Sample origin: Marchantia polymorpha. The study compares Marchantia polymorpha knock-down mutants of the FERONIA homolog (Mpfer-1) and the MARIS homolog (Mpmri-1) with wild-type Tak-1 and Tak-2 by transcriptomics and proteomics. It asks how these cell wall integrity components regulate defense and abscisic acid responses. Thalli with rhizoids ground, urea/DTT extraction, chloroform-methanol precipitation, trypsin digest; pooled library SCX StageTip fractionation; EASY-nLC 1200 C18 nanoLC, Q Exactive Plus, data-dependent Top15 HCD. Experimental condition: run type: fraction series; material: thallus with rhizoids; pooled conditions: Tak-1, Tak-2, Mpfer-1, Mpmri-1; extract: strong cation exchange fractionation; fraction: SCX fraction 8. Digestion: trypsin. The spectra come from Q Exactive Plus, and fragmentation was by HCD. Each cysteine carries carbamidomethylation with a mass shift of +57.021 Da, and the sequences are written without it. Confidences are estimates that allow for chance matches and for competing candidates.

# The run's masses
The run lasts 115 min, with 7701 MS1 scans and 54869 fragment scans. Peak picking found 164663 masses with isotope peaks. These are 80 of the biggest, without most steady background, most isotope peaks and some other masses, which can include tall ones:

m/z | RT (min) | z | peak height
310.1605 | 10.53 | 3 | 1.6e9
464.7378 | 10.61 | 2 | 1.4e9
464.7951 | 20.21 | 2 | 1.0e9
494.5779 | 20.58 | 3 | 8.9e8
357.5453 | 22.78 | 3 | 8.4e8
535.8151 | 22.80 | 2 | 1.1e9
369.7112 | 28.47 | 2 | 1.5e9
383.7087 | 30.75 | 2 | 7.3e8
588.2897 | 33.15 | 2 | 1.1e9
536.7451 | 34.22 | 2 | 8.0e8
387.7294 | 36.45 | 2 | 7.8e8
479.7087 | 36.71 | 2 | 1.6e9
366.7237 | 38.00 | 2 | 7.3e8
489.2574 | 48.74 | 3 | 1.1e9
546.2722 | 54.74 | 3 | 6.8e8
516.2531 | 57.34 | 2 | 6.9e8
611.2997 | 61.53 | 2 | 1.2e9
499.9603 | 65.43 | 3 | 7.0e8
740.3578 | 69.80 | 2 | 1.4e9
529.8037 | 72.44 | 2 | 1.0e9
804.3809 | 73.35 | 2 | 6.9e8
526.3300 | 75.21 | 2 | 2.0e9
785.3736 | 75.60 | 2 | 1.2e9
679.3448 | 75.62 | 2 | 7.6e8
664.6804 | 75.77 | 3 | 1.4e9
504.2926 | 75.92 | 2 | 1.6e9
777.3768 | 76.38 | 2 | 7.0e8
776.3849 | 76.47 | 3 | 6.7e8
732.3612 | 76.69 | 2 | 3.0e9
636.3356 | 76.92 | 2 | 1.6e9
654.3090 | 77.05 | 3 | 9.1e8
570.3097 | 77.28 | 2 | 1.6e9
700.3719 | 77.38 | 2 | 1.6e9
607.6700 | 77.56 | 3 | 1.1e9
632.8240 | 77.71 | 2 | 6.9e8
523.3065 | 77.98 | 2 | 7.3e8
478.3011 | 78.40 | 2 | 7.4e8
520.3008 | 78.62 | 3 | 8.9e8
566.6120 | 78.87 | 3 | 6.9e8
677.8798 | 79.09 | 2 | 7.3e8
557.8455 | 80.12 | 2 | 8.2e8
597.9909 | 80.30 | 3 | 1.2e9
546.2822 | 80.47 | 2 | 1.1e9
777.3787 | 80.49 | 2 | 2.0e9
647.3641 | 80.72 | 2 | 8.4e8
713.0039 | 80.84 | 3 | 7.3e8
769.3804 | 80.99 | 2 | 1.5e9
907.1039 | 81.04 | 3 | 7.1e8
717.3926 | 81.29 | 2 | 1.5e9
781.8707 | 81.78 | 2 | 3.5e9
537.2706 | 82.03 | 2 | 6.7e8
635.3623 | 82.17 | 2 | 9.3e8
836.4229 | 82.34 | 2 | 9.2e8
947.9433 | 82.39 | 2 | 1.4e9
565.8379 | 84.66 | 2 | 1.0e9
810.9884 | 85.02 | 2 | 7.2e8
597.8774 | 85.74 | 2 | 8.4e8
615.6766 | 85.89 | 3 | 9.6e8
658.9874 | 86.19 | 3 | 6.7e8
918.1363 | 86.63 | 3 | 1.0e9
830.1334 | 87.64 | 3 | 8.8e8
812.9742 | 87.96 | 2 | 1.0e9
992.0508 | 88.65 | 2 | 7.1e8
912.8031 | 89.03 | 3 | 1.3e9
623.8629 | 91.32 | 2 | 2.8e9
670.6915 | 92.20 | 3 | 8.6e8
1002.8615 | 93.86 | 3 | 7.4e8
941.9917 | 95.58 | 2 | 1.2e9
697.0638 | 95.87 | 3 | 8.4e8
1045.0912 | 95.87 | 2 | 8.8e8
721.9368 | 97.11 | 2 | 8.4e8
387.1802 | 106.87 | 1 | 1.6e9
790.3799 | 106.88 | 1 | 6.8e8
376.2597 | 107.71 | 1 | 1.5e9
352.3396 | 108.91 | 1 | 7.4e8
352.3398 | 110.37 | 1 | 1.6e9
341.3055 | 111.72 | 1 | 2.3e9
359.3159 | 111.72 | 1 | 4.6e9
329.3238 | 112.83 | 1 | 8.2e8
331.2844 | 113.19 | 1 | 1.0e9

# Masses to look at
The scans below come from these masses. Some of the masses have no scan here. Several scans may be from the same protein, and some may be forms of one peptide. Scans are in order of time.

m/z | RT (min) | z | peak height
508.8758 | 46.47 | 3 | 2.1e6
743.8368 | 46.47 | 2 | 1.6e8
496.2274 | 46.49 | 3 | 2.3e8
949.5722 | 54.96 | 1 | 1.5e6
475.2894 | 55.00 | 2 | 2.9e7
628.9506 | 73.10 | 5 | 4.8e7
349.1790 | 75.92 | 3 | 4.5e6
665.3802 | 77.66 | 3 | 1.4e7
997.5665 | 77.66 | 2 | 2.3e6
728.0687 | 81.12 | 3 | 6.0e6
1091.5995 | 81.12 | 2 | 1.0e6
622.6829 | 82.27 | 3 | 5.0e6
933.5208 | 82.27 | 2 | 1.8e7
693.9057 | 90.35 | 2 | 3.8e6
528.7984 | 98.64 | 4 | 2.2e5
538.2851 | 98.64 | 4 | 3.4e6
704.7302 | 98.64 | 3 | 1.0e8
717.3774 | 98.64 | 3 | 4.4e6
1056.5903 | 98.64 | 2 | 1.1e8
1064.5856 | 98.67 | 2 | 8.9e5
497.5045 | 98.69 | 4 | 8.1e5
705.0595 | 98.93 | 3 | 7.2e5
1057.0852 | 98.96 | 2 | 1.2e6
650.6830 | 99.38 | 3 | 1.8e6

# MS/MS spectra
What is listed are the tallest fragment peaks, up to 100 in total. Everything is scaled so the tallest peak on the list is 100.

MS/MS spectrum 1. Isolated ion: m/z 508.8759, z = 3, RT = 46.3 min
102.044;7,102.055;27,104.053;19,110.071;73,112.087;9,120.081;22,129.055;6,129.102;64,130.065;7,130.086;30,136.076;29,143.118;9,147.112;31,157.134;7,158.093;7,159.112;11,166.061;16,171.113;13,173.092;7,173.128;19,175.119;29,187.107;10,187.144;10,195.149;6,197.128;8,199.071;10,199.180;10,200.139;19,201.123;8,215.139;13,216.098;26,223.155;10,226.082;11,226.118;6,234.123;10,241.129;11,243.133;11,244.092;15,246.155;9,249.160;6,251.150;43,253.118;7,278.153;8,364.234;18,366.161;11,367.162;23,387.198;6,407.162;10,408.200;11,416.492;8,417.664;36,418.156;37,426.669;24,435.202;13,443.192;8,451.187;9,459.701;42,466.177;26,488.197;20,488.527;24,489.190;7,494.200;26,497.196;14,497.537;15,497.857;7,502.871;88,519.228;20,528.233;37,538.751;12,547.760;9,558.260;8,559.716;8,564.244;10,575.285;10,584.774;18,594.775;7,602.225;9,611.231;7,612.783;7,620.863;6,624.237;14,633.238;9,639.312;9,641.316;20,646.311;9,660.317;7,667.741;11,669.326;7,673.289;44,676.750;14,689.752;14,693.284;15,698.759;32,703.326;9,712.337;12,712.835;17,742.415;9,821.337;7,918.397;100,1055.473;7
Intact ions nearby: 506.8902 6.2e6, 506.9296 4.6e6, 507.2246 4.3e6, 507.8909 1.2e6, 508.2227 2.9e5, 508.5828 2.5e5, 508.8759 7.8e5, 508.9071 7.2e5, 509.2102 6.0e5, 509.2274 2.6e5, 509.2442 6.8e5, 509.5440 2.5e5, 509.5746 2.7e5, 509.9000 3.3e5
Fragment matches: no ion series assigned
Sequences that fit: unknown

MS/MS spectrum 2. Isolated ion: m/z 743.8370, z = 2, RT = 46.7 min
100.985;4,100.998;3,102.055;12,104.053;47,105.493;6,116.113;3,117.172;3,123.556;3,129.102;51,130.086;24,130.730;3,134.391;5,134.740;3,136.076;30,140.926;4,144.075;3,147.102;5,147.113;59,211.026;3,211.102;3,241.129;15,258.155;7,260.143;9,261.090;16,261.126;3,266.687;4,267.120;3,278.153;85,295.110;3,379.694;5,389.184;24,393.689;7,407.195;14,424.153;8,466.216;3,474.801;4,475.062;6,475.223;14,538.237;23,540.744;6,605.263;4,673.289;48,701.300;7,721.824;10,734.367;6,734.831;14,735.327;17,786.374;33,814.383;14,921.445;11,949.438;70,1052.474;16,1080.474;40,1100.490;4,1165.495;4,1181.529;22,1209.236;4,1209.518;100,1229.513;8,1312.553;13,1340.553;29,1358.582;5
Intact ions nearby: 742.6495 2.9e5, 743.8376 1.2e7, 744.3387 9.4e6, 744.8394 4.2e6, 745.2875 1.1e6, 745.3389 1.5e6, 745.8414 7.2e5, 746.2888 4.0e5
Fragment matches: 147.113 is y1 +K, 278.153 is y2 +M, 407.195 is y3 +E, 538.237 is y4 +M, 701.300 is y5 +Y, 814.383 is y6 +L, 1229.513 is y10, 258.155 is b2 +TR, 673.289 is b6, 786.374 is b7 +L, 393.689 is b7^2, 949.438 is b8 +Y, 475.223 is b8^2, 1080.474 is b9 +M, 540.744 is b9^2, 1209.518 is b10 +E, 605.263 is b10^2, 1340.553 is b11 +M, 129.102 is y1-H2O, 130.086 is y1-NH3, 260.143 is y2-H2O, 261.126 is y2-NH3, 389.184 is y3-H2O, 241.129 is b2-NH3, 466.216 is b8-H2O^2, 921.445 is a8, 1181.529 is a10, 734.831 is precursor-H2O^2, 735.327 is precursor-NH3^2, 261.090 is internal ME, 295.110 is internal YM, 424.153 is internal YME, 102.055 is imm E, 104.053 is imm M, 136.076 is imm Y
Sequences that fit:
* TREGNDLYMEMK, very high
Protein: ATP synthase subunit beta, chloroplastic (atpB, P06284)

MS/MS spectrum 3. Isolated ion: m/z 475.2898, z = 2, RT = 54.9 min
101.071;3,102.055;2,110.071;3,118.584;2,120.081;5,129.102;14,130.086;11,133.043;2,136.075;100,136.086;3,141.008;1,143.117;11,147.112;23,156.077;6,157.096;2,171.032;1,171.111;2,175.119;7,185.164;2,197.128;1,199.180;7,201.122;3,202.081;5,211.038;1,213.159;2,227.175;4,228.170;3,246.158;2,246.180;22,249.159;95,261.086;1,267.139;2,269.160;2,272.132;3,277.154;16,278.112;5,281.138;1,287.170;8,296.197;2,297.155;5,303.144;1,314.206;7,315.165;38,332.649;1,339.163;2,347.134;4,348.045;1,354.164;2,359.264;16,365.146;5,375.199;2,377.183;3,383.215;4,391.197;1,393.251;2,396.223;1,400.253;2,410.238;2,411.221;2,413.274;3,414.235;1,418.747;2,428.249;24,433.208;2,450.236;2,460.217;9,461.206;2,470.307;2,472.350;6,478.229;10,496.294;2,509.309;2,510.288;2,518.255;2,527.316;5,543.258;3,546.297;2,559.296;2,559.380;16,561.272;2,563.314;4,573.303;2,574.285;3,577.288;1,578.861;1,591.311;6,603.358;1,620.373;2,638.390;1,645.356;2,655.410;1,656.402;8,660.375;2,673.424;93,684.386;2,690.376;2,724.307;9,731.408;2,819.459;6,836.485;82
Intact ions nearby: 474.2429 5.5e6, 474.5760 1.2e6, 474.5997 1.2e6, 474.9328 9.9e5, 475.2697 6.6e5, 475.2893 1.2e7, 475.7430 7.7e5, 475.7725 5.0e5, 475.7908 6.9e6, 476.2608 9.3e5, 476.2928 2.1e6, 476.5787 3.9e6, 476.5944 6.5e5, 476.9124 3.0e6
Fragment matches: 147.112 is y1 +K, 246.180 is y2 +V, 359.264 is y3 +I, 472.350 is y4 +L, 559.380 is y5 +S, 673.424 is y6 +N, 836.485 is y7 +Y, 418.747 is y7^2, 277.154 is b2 +IY, 391.197 is b3 +N, 478.229 is b4 +S, 591.311 is b5 +L, 129.102 is y1-H2O, 130.086 is y1-NH3, 228.170 is y2-H2O, 655.410 is y6-H2O, 656.402 is y6-NH3, 819.459 is y7-NH3, 410.238 is y7-NH3^2, 460.217 is b4-H2O, 461.206 is b4-NH3, 573.303 is b5-H2O, 574.285 is b5-NH3, 249.159 is a2, 450.236 is a4, 563.314 is a5, 185.164 is internal IV-CO, 199.180 is internal LI-CO, 201.122 is internal SL, 202.081 is internal NS, 213.159 is internal IV, 227.175 is internal LI, 278.112 is internal YN, 296.197 is internal SLI-H2O, 297.155 is internal NSL-H2O, 314.206 is internal SLI, 315.165 is internal NSL, 347.134 is internal YNS-H2O, 365.146 is internal YNS, 413.274 is internal SLIV, 428.249 is internal NSLI, 136.075 is imm Y
Sequences that fit:
* IYNSLIVK, very high
Protein: ATP synthase subunit beta, chloroplastic (atpB, P06284)

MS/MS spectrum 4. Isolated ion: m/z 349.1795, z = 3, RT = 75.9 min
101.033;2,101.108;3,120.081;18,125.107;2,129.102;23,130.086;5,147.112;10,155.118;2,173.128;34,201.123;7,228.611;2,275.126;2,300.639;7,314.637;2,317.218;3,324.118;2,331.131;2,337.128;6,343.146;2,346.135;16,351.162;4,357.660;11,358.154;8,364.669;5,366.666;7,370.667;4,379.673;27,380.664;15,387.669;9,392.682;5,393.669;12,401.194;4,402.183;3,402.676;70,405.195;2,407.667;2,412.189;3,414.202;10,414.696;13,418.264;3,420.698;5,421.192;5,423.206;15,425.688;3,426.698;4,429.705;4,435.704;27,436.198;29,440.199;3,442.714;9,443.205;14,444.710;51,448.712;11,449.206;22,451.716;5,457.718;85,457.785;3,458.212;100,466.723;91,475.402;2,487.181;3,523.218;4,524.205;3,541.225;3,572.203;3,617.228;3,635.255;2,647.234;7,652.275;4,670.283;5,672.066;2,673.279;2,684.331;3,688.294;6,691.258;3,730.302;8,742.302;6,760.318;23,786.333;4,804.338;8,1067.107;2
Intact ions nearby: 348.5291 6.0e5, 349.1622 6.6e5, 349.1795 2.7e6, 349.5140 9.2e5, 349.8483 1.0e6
Fragment matches: 147.112 is y1 +K, 317.218 is y3 +GI, 418.264 is y4 +T, 366.666 is y6^2 +FE[Cation:Ca], 423.206 is y7^2 +I, 466.723 is y8^2 +S, 201.123 is b2 +LS, 786.333 is b7, 129.102 is y1-H2O, 130.086 is y1-NH3, 357.660 is y6-H2O^2, 358.154 is y6-NH3^2, 414.202 is y7-H2O^2, 414.696 is y7-NH3^2, 457.718 is y8-H2O^2, 458.212 is y8-NH3^2, 173.128 is a2, 101.108 is imm K, 120.081 is imm F
Sequences that fit:
* LSIFETGIK plus a calcium ion in place of two protons (+37.947 Da), site not determined, high
Protein: ATP synthase subunit beta, chloroplastic (atpB, P06284)

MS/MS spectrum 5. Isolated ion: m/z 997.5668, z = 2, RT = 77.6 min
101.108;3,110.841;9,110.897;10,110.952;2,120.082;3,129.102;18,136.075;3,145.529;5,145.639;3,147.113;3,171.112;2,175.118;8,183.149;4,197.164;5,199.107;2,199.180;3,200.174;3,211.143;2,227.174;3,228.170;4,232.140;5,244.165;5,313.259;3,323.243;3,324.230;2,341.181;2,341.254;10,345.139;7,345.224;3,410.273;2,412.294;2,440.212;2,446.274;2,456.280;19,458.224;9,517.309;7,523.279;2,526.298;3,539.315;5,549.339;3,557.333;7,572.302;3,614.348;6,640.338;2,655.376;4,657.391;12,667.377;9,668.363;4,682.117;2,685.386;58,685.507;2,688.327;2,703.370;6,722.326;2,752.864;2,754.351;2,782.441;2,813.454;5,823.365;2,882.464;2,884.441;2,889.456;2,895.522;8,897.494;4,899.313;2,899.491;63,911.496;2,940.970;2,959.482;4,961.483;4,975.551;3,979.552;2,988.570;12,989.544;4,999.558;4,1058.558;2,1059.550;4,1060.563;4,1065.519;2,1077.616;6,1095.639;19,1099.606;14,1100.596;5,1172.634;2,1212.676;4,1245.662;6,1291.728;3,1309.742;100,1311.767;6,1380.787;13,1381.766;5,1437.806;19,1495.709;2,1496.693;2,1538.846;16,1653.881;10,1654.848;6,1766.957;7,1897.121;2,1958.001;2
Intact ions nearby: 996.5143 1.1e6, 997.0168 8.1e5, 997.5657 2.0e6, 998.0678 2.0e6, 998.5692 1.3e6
Fragment matches: 175.118 is y1 +R, 232.140 is y2 +G, 345.224 is y3 +L, 446.274 is y4 +T, 517.309 is y5 +A, 703.370 is y7 +GE, 899.491 is y9 +PV, 1099.606 is y11 +TV, 1309.742 is y13 +PL, 655.376 is y13^2, 1380.787 is y14 +A, 1437.806 is y15 +G, 1538.846 is y16 +T, 1653.881 is y17 +D, 1766.957 is y18 +I, 228.170 is b2 +KV, 341.254 is b3 +I, 456.280 is b4 +D, 557.333 is b5 +T, 614.348 is b6 +G, 685.386 is b7 +A, 782.441 is b8 +P, 895.522 is b9 +L, 1095.639 is b11 +TV, 882.464 is y9-NH3, 1291.728 is y13-H2O, 211.143 is b2-NH3, 323.243 is b3-H2O, 324.230 is b3-NH3, 539.315 is b5-H2O, 667.377 is b7-H2O, 668.363 is b7-NH3, 979.552 is b10-NH3, 101.108 is a1, 200.174 is a2, 313.259 is a3, 657.391 is a7, 171.112 is internal LG, 345.139 is internal DTGA
Sequences that fit:
* KVIDTGAPLTVPVGEATLGR, very high
Protein: ATP synthase subunit beta, chloroplastic (atpB, P06284)

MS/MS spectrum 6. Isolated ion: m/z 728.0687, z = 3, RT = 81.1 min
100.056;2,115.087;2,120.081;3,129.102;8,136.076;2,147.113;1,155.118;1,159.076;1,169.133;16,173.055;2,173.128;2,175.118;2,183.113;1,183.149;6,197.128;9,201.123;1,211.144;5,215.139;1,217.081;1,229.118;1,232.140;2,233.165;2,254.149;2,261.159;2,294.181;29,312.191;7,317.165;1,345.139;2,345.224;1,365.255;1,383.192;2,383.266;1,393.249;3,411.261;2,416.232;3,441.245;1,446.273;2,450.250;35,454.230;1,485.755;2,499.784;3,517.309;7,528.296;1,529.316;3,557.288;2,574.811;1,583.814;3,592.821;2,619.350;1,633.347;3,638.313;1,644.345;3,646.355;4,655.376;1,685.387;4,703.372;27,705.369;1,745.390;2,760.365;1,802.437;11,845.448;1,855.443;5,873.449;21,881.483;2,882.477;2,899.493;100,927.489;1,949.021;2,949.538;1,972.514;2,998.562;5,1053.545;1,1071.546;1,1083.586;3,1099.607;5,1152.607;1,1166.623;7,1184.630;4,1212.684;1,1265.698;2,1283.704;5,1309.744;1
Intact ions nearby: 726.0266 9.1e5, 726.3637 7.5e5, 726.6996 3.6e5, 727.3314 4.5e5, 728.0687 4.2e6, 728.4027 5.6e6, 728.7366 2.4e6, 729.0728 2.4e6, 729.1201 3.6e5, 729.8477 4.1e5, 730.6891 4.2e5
Relative to scan 5, this peptide measures about 188.07 Da heavier. Shared peaks include scan 5's y3, y4, y5, y7, y9, y11, y13 and y13^2. Moved by the same mass: scan 5's b2 to 416.232 (b4 here), b3 to 529.316 (b5 here), b4 to 644.345 (b6 here), b5 to 745.390 (b7 here), b7 to 873.449 (b9 here).
Fragment matches: 175.118 is y1 +R, 232.140 is y2 +G, 345.224 is y3 +L, 446.273 is y4 +T, 517.309 is y5 +A, 646.355 is y6 +E, 703.372 is y7 +G, 802.437 is y8 +V, 899.493 is y9 +P, 450.250 is y9^2, 998.562 is y10 +V, 499.784 is y10^2, 1099.607 is y11 +T, 1212.684 is y12 +L, 1309.744 is y13 +P, 655.376 is y13^2, 317.165 is b3 +GMK, 416.232 is b4 +V, 529.316 is b5 +I, 644.345 is b6 +D, 745.390 is b7 +T, 873.449 is b9 +GA, 485.755 is b10^2 +P, 1083.586 is b11 +L, 1184.630 is b12 +T, 592.821 is b12^2, 1283.704 is b13 +V, 881.483 is y9-H2O, 441.245 is y9-H2O^2, 855.443 is b9-H2O, 1166.623 is b12-H2O, 583.814 is b12-H2O^2, 1265.698 is b13-H2O, 633.347 is b13-H2O^2, 845.448 is a9, 159.076 is internal TG, 169.133 is internal VP-CO, 173.128 is internal TV-CO, 183.113 is internal TV-H2O, 183.149 is internal PL-CO, 197.128 is internal VP, 201.123 is internal TV, 211.144 is internal PL, 215.139 is internal LT, 217.081 is internal DT, 229.118 is internal ID, 254.149 is internal PVG, 294.181 is internal PLT-H2O, 312.191 is internal PLT, 345.139 is internal DTGA, 383.192 is internal PVGE, 411.261 is internal PLTV, 454.230 is internal PVGEA
Sequences that fit:
* GMKVIDTGAPLTVPVGEATLGR, very high
Protein: ATP synthase subunit beta, chloroplastic (atpB, P06284)

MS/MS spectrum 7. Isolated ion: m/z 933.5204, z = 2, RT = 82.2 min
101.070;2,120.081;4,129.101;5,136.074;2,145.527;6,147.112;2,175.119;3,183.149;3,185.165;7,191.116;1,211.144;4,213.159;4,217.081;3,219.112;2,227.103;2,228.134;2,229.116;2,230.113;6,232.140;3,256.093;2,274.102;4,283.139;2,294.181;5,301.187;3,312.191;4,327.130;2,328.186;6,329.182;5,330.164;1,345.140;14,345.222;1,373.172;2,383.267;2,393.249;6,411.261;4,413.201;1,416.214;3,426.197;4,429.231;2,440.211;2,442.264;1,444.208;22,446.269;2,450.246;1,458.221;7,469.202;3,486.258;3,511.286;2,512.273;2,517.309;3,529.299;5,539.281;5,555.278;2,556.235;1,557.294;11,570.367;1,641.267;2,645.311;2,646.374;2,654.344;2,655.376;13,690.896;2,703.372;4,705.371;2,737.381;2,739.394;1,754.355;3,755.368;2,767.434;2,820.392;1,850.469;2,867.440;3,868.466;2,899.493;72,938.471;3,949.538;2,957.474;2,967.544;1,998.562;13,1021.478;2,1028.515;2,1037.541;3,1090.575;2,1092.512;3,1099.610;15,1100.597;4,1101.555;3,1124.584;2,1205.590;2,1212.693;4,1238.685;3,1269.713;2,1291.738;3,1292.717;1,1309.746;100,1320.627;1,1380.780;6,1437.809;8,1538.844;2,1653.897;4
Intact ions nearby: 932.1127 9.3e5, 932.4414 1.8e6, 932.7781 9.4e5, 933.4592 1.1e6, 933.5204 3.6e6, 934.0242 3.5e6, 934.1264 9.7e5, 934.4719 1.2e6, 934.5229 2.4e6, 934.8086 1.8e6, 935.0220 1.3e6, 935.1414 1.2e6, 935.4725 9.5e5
Against scan 5, this peptide measures about 128.09 Da lighter. Shared peaks include that scan's y9, y11, y13, y13^2, y14, y15, y16 and y17. Moved by the same mass: scan 5's b3 to 213.159 (b2 here), b4 to 328.186 (b3 here), b5 to 429.231 (b4 here), b6 to 486.258 (b5 here), b7 to 557.294 (b6 here).
Fragment matches: 175.119 is y1 +R, 232.140 is y2 +G, 345.222 is y3 +L, 446.269 is y4 +T, 517.309 is y5 +A, 703.372 is y7 +GE, 899.493 is y9 +PV, 450.246 is y9^2, 998.562 is y10 +V, 1099.610 is y11 +T, 1212.693 is y12 +L, 1309.746 is y13 +P, 655.376 is y13^2, 1380.780 is y14 +A, 690.896 is y14^2, 1437.809 is y15 +G, 1538.844 is y16 +T, 1653.897 is y17 +D, 213.159 is b2 +VI, 328.186 is b3 +D, 429.231 is b4 +T, 486.258 is b5 +G, 557.294 is b6 +A, 654.344 is b7 +P, 767.434 is b8 +L, 868.466 is b9 +T, 967.544 is b10 +V, 1291.738 is y13-H2O, 1292.717 is y13-NH3, 646.374 is y13-H2O^2, 539.281 is b6-H2O, 850.469 is b9-H2O, 949.538 is b10-H2O, 185.165 is a2, 529.299 is a6, 183.149 is internal PL-CO, 211.144 is internal PL, 217.081 is internal DT, 229.116 is internal ID, 230.113 is internal TGA, 256.093 is internal DTG-H2O, 274.102 is internal DTG, 294.181 is internal PLT-H2O, 312.191 is internal PLT, 330.164 is internal IDT, 345.140 is internal DTGA, 411.261 is internal PLTV, 555.278 is internal PVGEAT
Sequences that fit:
* VIDTGAPLTVPVGEATLGR, very high
Protein: ATP synthase subunit beta, chloroplastic (atpB, P06284)

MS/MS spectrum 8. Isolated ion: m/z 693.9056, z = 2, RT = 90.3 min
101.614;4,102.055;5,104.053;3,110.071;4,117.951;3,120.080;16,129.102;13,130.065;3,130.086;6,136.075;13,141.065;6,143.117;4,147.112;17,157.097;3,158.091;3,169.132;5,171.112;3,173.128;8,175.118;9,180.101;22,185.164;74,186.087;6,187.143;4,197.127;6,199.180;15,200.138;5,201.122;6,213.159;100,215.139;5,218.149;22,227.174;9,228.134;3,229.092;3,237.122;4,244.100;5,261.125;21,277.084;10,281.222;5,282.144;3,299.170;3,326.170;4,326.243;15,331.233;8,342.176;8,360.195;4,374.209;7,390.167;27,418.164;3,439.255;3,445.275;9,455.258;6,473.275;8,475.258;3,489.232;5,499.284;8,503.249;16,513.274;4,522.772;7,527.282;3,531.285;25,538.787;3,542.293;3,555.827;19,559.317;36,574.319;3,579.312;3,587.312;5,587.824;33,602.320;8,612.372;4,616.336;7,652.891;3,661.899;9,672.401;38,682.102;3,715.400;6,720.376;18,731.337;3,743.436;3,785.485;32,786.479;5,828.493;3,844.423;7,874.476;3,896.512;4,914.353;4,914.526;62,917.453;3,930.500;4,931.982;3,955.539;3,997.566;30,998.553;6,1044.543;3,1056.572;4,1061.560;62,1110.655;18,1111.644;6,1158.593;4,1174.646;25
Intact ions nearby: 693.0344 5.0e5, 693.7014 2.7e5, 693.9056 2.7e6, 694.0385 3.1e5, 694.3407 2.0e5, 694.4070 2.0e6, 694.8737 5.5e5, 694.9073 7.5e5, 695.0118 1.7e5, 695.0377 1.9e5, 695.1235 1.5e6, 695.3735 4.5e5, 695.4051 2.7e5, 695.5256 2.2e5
Fragment matches: 147.112 is y1 +K, 218.149 is y2 +A, 331.233 is y3 +I, 445.275 is y4 +N, 559.317 is y5 +N, 672.401 is y6 +I, 785.485 is y7 +L, 914.526 is y8 +E, 1061.560 is y9 +M[Oxidation], 531.285 is y9^2, 1174.646 is y10 +I, 587.824 is y10^2, 213.159 is b2 +VL, 326.243 is b3 +I, 473.275 is b4 +M[Oxidation], 602.320 is b5 +E, 715.400 is b6 +L, 828.493 is b7 +I, 1056.572 is b9 +NN, 129.102 is y1-H2O, 130.086 is y1-NH3, 200.138 is y2-H2O, 201.122 is y2-NH3, 542.293 is y5-NH3, 896.512 is y8-H2O, 997.566 is y9-CH4SO, 1044.543 is y9-NH3, 499.284 is y9-CH4SO^2, 522.772 is y9-NH3^2, 555.827 is y10-CH4SO^2, 579.312 is y10-NH3^2, 185.164 is a2, 661.899 is precursor-CH4SO^2, 199.180 is internal LI-CO, 227.174 is internal LI, 228.134 is internal IN, 229.092 is internal NN, 261.125 is internal IM[Oxidation], 277.084 is internal M[Oxidation]E, 299.170 is internal NIA, 342.176 is internal INN, 374.209 is internal LIM[Oxidation], 390.167 is internal IM[Oxidation]E, 455.258 is internal LINN, 503.249 is internal LIM[Oxidation]E, 102.055 is imm E, 104.053 is imm M
Sequences that fit:
* VLIM[Oxidation]ELINNIAK, very high
Protein: a variant or close relative of ATP synthase subunit beta, chloroplastic (atpB, P06284)

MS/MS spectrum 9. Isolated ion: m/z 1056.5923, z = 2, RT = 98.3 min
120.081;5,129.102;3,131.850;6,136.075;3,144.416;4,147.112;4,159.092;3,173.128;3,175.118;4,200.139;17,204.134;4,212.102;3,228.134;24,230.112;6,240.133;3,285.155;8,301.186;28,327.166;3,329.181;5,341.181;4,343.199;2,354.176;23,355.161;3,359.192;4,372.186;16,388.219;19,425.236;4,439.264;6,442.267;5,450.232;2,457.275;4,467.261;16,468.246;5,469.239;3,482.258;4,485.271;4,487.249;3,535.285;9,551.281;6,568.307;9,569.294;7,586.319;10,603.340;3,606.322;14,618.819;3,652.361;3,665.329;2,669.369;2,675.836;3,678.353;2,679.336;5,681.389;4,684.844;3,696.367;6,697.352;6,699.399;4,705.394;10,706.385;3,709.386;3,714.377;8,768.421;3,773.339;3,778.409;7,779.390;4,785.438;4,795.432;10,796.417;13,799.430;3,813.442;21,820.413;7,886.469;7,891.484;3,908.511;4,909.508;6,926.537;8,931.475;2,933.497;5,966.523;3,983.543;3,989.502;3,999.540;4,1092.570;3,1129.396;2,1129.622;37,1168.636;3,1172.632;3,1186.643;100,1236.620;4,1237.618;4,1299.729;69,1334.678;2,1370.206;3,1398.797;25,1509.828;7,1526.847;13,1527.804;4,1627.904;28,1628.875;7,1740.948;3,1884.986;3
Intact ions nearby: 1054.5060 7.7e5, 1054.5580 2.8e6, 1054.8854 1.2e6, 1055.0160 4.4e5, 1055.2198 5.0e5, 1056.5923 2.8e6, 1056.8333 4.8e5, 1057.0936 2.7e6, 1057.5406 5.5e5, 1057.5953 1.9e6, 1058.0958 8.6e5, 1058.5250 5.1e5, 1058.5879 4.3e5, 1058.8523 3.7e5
Fragment matches: 147.112 is y1 +K, 204.134 is y2 +G, 301.186 is y3 +P, 388.219 is y4 +S, 535.285 is y5 +F, 606.322 is y6 +A, 705.394 is y7 +V, 820.413 is y8 +D, 933.497 is y9 +L, 1129.622 is y11 +PV, 1186.643 is y12 +G, 1299.729 is y13 +I, 1398.797 is y14 +V, 1526.847 is y15 +Q, 1627.904 is y16 +T, 228.134 is b2 +NI, 285.155 is b3 +G, 372.186 is b4 +S, 485.271 is b5 +I, 586.319 is b6 +T, 714.377 is b7 +Q, 813.442 is b8 +V, 926.537 is b9 +I, 983.543 is b10 +G, 129.102 is y1-H2O, 1168.636 is y12-H2O, 1509.828 is y15-NH3, 354.176 is b4-H2O, 355.161 is b4-NH3, 467.261 is b5-H2O, 468.246 is b5-NH3, 568.307 is b6-H2O, 569.294 is b6-NH3, 696.367 is b7-H2O, 697.352 is b7-NH3, 795.432 is b8-H2O, 796.417 is b8-NH3, 908.511 is b9-H2O, 909.508 is b9-NH3, 966.523 is b10-NH3, 200.139 is a2, 457.275 is a5, 212.102 is internal TQ-H2O, 230.112 is internal TQ, 329.181 is internal TQV, 343.199 is internal ITQ, 359.192 is internal GSIT, 425.236 is internal PVLD, 442.267 is internal ITQV, 120.081 is imm F
Sequences that fit:
* NIGSITQVIGPVLDVAFSPGK, very high
Protein: ATP synthase subunit beta, chloroplastic (atpB, P06284)

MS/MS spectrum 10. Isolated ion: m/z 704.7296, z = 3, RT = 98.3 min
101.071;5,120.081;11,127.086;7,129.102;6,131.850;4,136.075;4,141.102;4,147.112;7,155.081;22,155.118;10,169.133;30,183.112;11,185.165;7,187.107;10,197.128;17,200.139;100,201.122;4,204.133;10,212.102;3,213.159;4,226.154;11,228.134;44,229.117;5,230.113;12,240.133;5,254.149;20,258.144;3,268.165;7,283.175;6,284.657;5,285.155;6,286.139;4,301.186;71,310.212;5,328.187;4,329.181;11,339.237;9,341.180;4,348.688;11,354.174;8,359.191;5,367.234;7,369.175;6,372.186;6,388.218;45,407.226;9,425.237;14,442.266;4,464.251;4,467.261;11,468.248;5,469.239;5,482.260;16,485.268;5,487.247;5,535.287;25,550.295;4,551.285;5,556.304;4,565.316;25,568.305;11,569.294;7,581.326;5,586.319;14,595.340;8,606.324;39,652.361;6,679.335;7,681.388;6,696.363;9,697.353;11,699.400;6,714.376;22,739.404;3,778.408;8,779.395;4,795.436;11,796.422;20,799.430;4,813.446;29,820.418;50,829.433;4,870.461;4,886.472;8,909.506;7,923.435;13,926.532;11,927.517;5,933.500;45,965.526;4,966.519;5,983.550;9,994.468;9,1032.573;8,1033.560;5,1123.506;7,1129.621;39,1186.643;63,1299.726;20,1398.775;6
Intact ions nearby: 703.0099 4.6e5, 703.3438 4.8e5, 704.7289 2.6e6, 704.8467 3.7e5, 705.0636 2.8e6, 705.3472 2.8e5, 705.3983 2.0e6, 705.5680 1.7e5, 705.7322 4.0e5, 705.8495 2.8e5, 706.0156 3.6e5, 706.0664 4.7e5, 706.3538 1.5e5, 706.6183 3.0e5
Same neutral mass as scan 9, in a different charge state and at about the same time. The peaks in common include scan 9's y4, y5, y6, y8, y9, y11, y12 and y13.
Fragment matches: 147.112 is y1 +K, 204.133 is y2 +G, 301.186 is y3 +P, 388.218 is y4 +S, 535.287 is y5 +F, 606.324 is y6 +A, 820.418 is y8 +DV, 933.500 is y9 +L, 1032.573 is y10 +V, 1129.621 is y11 +P, 565.316 is y11^2, 1186.643 is y12 +G, 1299.726 is y13 +I, 228.134 is b2 +NI, 285.155 is b3 +G, 372.186 is b4 +S, 485.268 is b5 +I, 586.319 is b6 +T, 714.376 is b7 +Q, 813.446 is b8 +V, 926.532 is b9 +I, 983.550 is b10 +G, 129.102 is y1-H2O, 187.107 is y2-NH3, 283.175 is y3-H2O, 556.304 is y11-H2O^2, 354.174 is b4-H2O, 468.248 is b5-NH3, 568.305 is b6-H2O, 569.294 is b6-NH3, 696.363 is b7-H2O, 697.353 is b7-NH3, 795.436 is b8-H2O, 796.422 is b8-NH3, 909.506 is b9-NH3, 966.519 is b10-NH3, 200.139 is a2, 127.086 is internal GP-CO, 155.081 is internal GP, 169.133 is internal PV-CO, 183.112 is internal SI-H2O, 185.165 is internal VI-CO, 197.128 is internal PV, 201.122 is internal SI, 212.102 is internal TQ-H2O, 213.159 is internal VI, 229.117 is internal LD, 230.113 is internal TQ, 240.133 is internal IGS-H2O, 254.149 is internal GPV, 258.144 is internal IGS, 268.165 is internal IGP, 286.139 is internal DVA, 310.212 is internal PVL, 328.187 is internal VLD, 329.181 is internal TQV, 359.191 is internal GSIT, 367.234 is internal VIGP, 425.237 is internal PVLD, 442.266 is internal ITQV, 595.340 is internal PVLDVA, 101.071 is imm Q, 120.081 is imm F
Sequences that fit:
* NIGSITQVIGPVLDVAFSPGK, very high
Protein: ATP synthase subunit beta, chloroplastic (atpB, P06284)

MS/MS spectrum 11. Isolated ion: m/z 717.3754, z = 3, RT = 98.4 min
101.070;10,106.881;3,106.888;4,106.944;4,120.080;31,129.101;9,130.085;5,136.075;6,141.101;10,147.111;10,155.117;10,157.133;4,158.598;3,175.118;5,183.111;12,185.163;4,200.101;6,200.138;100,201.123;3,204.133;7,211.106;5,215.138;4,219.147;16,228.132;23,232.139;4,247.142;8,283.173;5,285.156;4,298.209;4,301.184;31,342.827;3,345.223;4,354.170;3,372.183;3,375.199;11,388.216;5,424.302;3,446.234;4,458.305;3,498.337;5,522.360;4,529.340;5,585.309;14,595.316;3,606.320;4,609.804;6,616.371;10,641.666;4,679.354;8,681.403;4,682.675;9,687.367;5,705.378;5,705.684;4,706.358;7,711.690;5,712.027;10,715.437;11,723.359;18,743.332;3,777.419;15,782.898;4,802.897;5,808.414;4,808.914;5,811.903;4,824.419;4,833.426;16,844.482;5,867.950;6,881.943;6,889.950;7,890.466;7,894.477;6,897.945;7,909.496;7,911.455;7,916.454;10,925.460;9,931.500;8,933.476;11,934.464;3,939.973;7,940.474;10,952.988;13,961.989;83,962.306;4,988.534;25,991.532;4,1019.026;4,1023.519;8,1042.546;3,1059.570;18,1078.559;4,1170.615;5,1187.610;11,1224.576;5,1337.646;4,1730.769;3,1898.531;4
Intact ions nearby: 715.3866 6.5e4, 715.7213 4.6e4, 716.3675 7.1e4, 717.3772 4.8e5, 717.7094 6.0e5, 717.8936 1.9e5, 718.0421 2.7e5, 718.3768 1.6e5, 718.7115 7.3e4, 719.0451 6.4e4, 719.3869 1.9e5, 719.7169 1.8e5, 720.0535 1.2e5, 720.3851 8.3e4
Relative to scan 9, this peptide measures about 37.93 Da heavier. The peaks in common include that scan's b2, b3, b4, y1, y2, y3, y4 and y6. Shifted by that mass: that scan's y12 to 1224.576.
Fragment matches: 147.111 is y1 +K, 204.133 is y2 +G, 301.184 is y3 +P, 388.216 is y4 +S, 606.320 is y6 +AF, 1224.576 is y12, 782.898 is y15^2 +QVI, 833.426 is y16^2 +T, 933.476 is y18^2 +SI, 961.989 is y19^2 +G, 641.666 is y19^3, 679.354 is y20^3 +I, 228.132 is b2 +NI, 285.156 is b3 +G, 372.183 is b4 +S, 129.101 is y1-H2O, 130.085 is y1-NH3, 283.173 is y3-H2O, 824.419 is y16-H2O^2, 952.988 is y19-H2O^2, 211.106 is b2-NH3, 354.170 is b4-H2O, 909.496 is b9-NH3, 200.138 is a2, 711.690 is precursor-NH3^3, 183.111 is internal SI-H2O, 201.123 is internal SI, 215.138 is internal IT, 101.070 is imm Q, 120.080 is imm F, 712.027 is precursor-NH3^3 13C
Sequences that fit:
* NIGSITQVIGPVLDVAFSPGK + a calcium ion in place of two protons (+37.947 Da) (site open), high
Protein: ATP synthase subunit beta, chloroplastic (atpB, P06284)

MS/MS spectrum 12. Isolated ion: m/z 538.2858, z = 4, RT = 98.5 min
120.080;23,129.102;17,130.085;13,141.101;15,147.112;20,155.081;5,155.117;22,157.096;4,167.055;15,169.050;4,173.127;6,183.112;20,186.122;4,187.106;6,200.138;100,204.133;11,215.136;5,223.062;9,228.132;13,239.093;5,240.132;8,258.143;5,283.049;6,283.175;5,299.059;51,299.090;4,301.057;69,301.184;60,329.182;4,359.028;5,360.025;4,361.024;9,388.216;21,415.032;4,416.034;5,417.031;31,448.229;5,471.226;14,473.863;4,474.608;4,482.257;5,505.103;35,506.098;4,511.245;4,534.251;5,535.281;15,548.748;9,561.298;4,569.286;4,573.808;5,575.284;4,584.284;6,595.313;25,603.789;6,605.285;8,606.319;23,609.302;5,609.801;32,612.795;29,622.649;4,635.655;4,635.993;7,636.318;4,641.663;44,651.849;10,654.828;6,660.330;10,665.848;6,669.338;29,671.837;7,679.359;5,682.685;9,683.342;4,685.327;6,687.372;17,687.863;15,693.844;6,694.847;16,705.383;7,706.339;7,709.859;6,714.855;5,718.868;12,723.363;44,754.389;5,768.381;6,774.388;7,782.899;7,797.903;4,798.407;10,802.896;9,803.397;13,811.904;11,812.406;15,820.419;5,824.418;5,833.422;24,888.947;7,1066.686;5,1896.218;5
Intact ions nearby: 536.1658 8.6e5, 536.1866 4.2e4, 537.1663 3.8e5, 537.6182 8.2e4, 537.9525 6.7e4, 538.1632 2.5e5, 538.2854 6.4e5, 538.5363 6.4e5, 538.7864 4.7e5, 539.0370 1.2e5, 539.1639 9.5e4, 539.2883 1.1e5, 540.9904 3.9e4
The same neutral mass as scan 11, at another charge and at about the same time. The peaks in common include that scan's b2, y1, y2, y3, y4, y6, y15^2 and y16^2.
Fragment matches: 147.112 is y1 +K, 204.133 is y2 +G, 301.184 is y3 +P, 388.216 is y4 +S, 535.281 is y5 +F, 606.319 is y6 +A, 705.383 is y7 +V, 584.284 is y11^2, 612.795 is y12^2 +G, 669.338 is y13^2 +I, 718.868 is y14^2 +V, 782.899 is y15^2 +Q, 833.422 is y16^2 +T, 228.132 is b2 +NI, 129.102 is y1-H2O, 130.085 is y1-NH3, 186.122 is y2-H2O, 187.106 is y2-NH3, 283.175 is y3-H2O, 687.372 is y7-H2O, 575.284 is y11-H2O^2, 603.789 is y12-H2O^2, 660.330 is y13-H2O^2, 709.859 is y14-H2O^2, 774.388 is y15-NH3^2, 824.418 is y16-H2O^2, 569.286 is b6-NH3, 200.138 is a2, 240.132 is internal IGS-H2O, 258.143 is internal IGS, 120.080 is imm F
Sequences that fit:
* NIGSITQVIGPVLDVAFSPGK + a calcium ion in place of two protons (+37.947 Da) (site open), high
Protein: ATP synthase subunit beta, chloroplastic (atpB, P06284)

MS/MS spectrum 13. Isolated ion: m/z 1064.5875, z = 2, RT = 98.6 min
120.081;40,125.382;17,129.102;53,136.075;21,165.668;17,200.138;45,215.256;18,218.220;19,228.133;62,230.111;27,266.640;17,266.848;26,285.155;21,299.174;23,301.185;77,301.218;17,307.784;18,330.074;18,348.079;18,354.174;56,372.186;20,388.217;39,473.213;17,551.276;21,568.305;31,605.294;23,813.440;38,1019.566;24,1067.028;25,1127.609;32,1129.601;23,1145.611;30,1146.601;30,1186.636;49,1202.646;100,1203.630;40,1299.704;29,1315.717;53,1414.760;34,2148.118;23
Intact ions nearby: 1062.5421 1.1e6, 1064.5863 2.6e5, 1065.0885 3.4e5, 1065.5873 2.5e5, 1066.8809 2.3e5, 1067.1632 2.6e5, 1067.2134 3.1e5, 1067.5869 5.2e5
Fragment matches: no ion series assigned
Sequences that fit: no peptide assigned

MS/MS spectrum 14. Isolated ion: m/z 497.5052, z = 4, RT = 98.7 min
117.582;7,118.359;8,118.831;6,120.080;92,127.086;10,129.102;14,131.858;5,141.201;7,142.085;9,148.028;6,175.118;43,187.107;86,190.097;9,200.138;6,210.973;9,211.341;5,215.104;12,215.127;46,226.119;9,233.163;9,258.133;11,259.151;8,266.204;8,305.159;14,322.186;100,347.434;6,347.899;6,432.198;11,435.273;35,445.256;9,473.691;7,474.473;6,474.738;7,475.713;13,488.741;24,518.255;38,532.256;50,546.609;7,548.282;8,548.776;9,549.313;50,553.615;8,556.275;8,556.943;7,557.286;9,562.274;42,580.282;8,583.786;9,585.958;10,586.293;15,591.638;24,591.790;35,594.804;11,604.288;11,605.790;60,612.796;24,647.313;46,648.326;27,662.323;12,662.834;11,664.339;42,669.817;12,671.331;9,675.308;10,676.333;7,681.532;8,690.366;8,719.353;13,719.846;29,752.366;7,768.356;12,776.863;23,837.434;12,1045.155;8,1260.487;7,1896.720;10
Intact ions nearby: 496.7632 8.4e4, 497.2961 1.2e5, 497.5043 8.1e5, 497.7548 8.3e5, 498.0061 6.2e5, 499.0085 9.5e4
Fragment matches: 175.118 is y1 +R, 322.186 is y2 +F, 435.273 is y3 +I, 549.313 is y4 +N, 664.339 is y5 +D, 553.615 is y13^3, 591.638 is y14^3 +N, 215.104 is b2 +DV, 475.713 is b8^2, 532.256 is b9^2 +L, 605.790 is b10^2 +F, 662.323 is b11^2 +I, 719.846 is b12^2 +D, 776.863 is b13^2 +N, 305.159 is y2-NH3, 647.313 is y5-NH3, 768.356 is b13-NH3^2, 187.107 is a2, 120.080 is imm F
Sequences that fit:
* DVNKQDVLLFIDNIFR with a calcium ion in place of two protons (+37.947 Da); the site is not settled, high
Protein: ATP synthase subunit beta, chloroplastic (atpB, P06284)

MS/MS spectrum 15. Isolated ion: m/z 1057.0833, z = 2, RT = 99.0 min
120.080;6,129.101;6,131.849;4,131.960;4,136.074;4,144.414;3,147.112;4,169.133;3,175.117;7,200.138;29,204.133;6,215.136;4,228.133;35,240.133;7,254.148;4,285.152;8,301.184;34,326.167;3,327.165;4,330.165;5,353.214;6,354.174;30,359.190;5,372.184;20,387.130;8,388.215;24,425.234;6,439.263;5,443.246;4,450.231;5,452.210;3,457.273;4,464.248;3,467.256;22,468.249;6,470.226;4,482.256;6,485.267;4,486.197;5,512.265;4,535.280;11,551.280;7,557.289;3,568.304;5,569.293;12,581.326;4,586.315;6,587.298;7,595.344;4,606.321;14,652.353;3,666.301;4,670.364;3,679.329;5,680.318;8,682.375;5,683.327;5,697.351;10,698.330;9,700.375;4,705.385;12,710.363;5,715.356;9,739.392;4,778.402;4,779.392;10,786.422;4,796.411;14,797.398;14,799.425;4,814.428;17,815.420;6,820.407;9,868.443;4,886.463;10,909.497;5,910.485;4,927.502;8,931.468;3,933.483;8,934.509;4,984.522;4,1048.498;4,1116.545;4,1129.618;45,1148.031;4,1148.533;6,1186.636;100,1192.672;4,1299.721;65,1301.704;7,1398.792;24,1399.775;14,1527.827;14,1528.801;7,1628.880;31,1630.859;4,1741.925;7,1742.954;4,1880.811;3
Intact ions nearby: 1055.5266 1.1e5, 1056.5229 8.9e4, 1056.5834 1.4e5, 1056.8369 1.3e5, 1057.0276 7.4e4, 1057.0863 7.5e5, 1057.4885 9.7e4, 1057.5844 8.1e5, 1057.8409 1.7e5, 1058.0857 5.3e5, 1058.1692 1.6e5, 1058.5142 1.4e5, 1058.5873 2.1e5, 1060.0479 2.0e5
Compared with scan 9, the neutral mass is about 0.98 Da heavier. Recurring here: that scan's y6, y7, y8, y9, y11, y12, y13 and y14. Moved by the same mass: scan 9's b7 to 715.356, b8 to 814.428, b9 to 927.502, b10 to 984.522, y15 to 1527.827.
Fragment matches: 147.112 is y1 +K, 204.133 is y2 +G, 301.184 is y3 +P, 388.215 is y4 +S, 535.280 is y5 +F, 606.321 is y6 +A, 705.385 is y7 +V, 820.407 is y8 +D, 933.483 is y9 +L, 1129.618 is y11 +PV, 1186.636 is y12 +G, 1299.721 is y13 +I, 1398.792 is y14 +V, 1527.827 is y15 +Q[Deamidated], 1628.880 is y16 +T, 228.133 is b2 +NI, 285.152 is b3 +G, 372.184 is b4 +S, 485.267 is b5 +I, 586.315 is b6 +T, 715.356 is b7 +Q[Deamidated], 814.428 is b8 +V, 927.502 is b9 +I, 984.522 is b10 +G, 129.101 is y1-H2O, 934.509 is y19-H2O^2, 354.174 is b4-H2O, 467.256 is b5-H2O, 468.249 is b5-NH3, 568.304 is b6-H2O, 569.293 is b6-NH3, 697.351 is b7-H2O, 698.330 is b7-NH3, 796.411 is b8-H2O, 797.398 is b8-NH3, 909.497 is b9-H2O, 910.485 is b9-NH3, 200.138 is a2, 457.273 is a5, 215.136 is internal IT, 254.148 is internal GPV, 330.165 is internal TQ[Deamidated]V, 359.190 is internal GSIT, 425.234 is internal PVLD, 443.246 is internal ITQ[Deamidated]V, 595.344 is internal PVLDVA, 120.080 is imm F
Sequences that fit:
* NIGSITQ[Deamidated]VIGPVLDVAFSPGK, very high
Protein: ATP synthase subunit beta, chloroplastic (atpB, P06284)

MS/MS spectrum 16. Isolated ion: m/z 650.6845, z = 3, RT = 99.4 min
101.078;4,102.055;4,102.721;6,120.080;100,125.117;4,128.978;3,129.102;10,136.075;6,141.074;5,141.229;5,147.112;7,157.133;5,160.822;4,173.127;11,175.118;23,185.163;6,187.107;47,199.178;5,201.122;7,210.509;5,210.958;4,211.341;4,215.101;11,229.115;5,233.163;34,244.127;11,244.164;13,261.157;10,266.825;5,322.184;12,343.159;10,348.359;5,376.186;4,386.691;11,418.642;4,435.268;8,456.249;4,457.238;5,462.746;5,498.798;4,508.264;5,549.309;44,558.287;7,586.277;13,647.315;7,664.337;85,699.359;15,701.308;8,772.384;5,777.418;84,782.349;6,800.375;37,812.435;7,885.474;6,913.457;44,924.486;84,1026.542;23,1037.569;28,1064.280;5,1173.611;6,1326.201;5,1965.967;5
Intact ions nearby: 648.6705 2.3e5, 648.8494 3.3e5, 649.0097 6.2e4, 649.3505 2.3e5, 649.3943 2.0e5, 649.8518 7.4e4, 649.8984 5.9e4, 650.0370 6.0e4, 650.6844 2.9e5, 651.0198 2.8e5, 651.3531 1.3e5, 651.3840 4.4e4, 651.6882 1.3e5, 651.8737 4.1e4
Against scan 14, the neutral mass is about 36.96 Da lighter. Shared peaks include that scan's b2, y1, y2, y3, y4 and y5. Shifted by that mass, divided by the ion's charge: that scan's b8^2 to 457.238.
Fragment matches: 175.118 is y1 +R, 322.184 is y2 +F, 435.268 is y3 +I, 549.309 is y4 +N, 664.337 is y5 +D, 777.418 is y6 +I, 924.486 is y7 +F, 462.746 is y7^2, 1037.569 is y8 +L, 215.101 is b2 +DV, 586.277 is b5 +N[Deamidated]KQ, 701.308 is b6 +D, 800.375 is b7 +V, 913.457 is b8 +L, 457.238 is b8^2, 1026.542 is b9 +L, 1173.611 is b10 +F, 647.315 is y5-NH3, 187.107 is a2, 558.287 is a5, 201.122 is internal ID-CO, 229.115 is internal ID, 233.163 is internal LF-CO, 244.127 is internal N[Deamidated]K, 261.157 is internal LF, 343.159 is internal QDV, 376.186 is internal FID, 120.080 is imm F
Sequences that fit:
* DVN[Deamidated]KQDVLLFIDNIFR, low
* DVNKQ[Deamidated]DVLLFIDNIFR, low
Same sequence; the site is what is uncertain.
Protein: ATP synthase subunit beta, chloroplastic (atpB, P06284)

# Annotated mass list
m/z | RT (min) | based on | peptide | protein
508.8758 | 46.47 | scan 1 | unlabelled | -
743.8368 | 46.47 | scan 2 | TREGNDLYMEMK | atpB
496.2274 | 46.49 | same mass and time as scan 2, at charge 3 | TREGNDLYMEMK | atpB
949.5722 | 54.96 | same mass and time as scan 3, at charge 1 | IYNSLIVK | atpB
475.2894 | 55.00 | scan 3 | IYNSLIVK | atpB
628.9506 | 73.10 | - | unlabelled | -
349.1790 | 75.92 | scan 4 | LSIFETGIK with a calcium ion in place of two protons (+37.947 Da); the site is not settled | atpB
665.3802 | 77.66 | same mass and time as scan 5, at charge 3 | KVIDTGAPLTVPVGEATLGR | atpB
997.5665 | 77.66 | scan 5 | KVIDTGAPLTVPVGEATLGR | atpB
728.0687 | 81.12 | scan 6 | GMKVIDTGAPLTVPVGEATLGR | atpB
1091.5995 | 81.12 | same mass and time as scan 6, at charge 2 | GMKVIDTGAPLTVPVGEATLGR | atpB
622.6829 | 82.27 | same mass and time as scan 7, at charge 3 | VIDTGAPLTVPVGEATLGR | atpB
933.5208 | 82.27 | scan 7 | VIDTGAPLTVPVGEATLGR | atpB
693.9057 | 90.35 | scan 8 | VLIM[Oxidation]ELINNIAK | a variant or close relative of atpB
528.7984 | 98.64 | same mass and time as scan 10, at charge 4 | NIGSITQVIGPVLDVAFSPGK | atpB
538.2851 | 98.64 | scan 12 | NIGSITQVIGPVLDVAFSPGK with a calcium ion in place of two protons (+37.947 Da); the site is not settled | atpB
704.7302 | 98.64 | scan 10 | NIGSITQVIGPVLDVAFSPGK | atpB
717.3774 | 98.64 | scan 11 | NIGSITQVIGPVLDVAFSPGK with a calcium ion in place of two protons (+37.947 Da); the site is not settled | atpB
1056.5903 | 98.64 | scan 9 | NIGSITQVIGPVLDVAFSPGK | atpB
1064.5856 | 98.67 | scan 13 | unlabelled | -
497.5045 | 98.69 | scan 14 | DVNKQDVLLFIDNIFR with a calcium ion in place of two protons (+37.947 Da); the site is not settled | atpB
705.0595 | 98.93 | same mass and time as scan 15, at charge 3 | NIGSITQ[Deamidated]VIGPVLDVAFSPGK | atpB
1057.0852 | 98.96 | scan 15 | NIGSITQ[Deamidated]VIGPVLDVAFSPGK | atpB
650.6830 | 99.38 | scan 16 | DVN[Deamidated]KQDVLLFIDNIFR (site uncertain) | atpB

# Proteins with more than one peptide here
- Scans 2, 3, 4, 5, 6, 7, 8, 9, 10, 11, 12, 14, 15 and 16: 9 peptides of ATP synthase subunit beta, chloroplastic (atpB, P06284) or of its close relatives.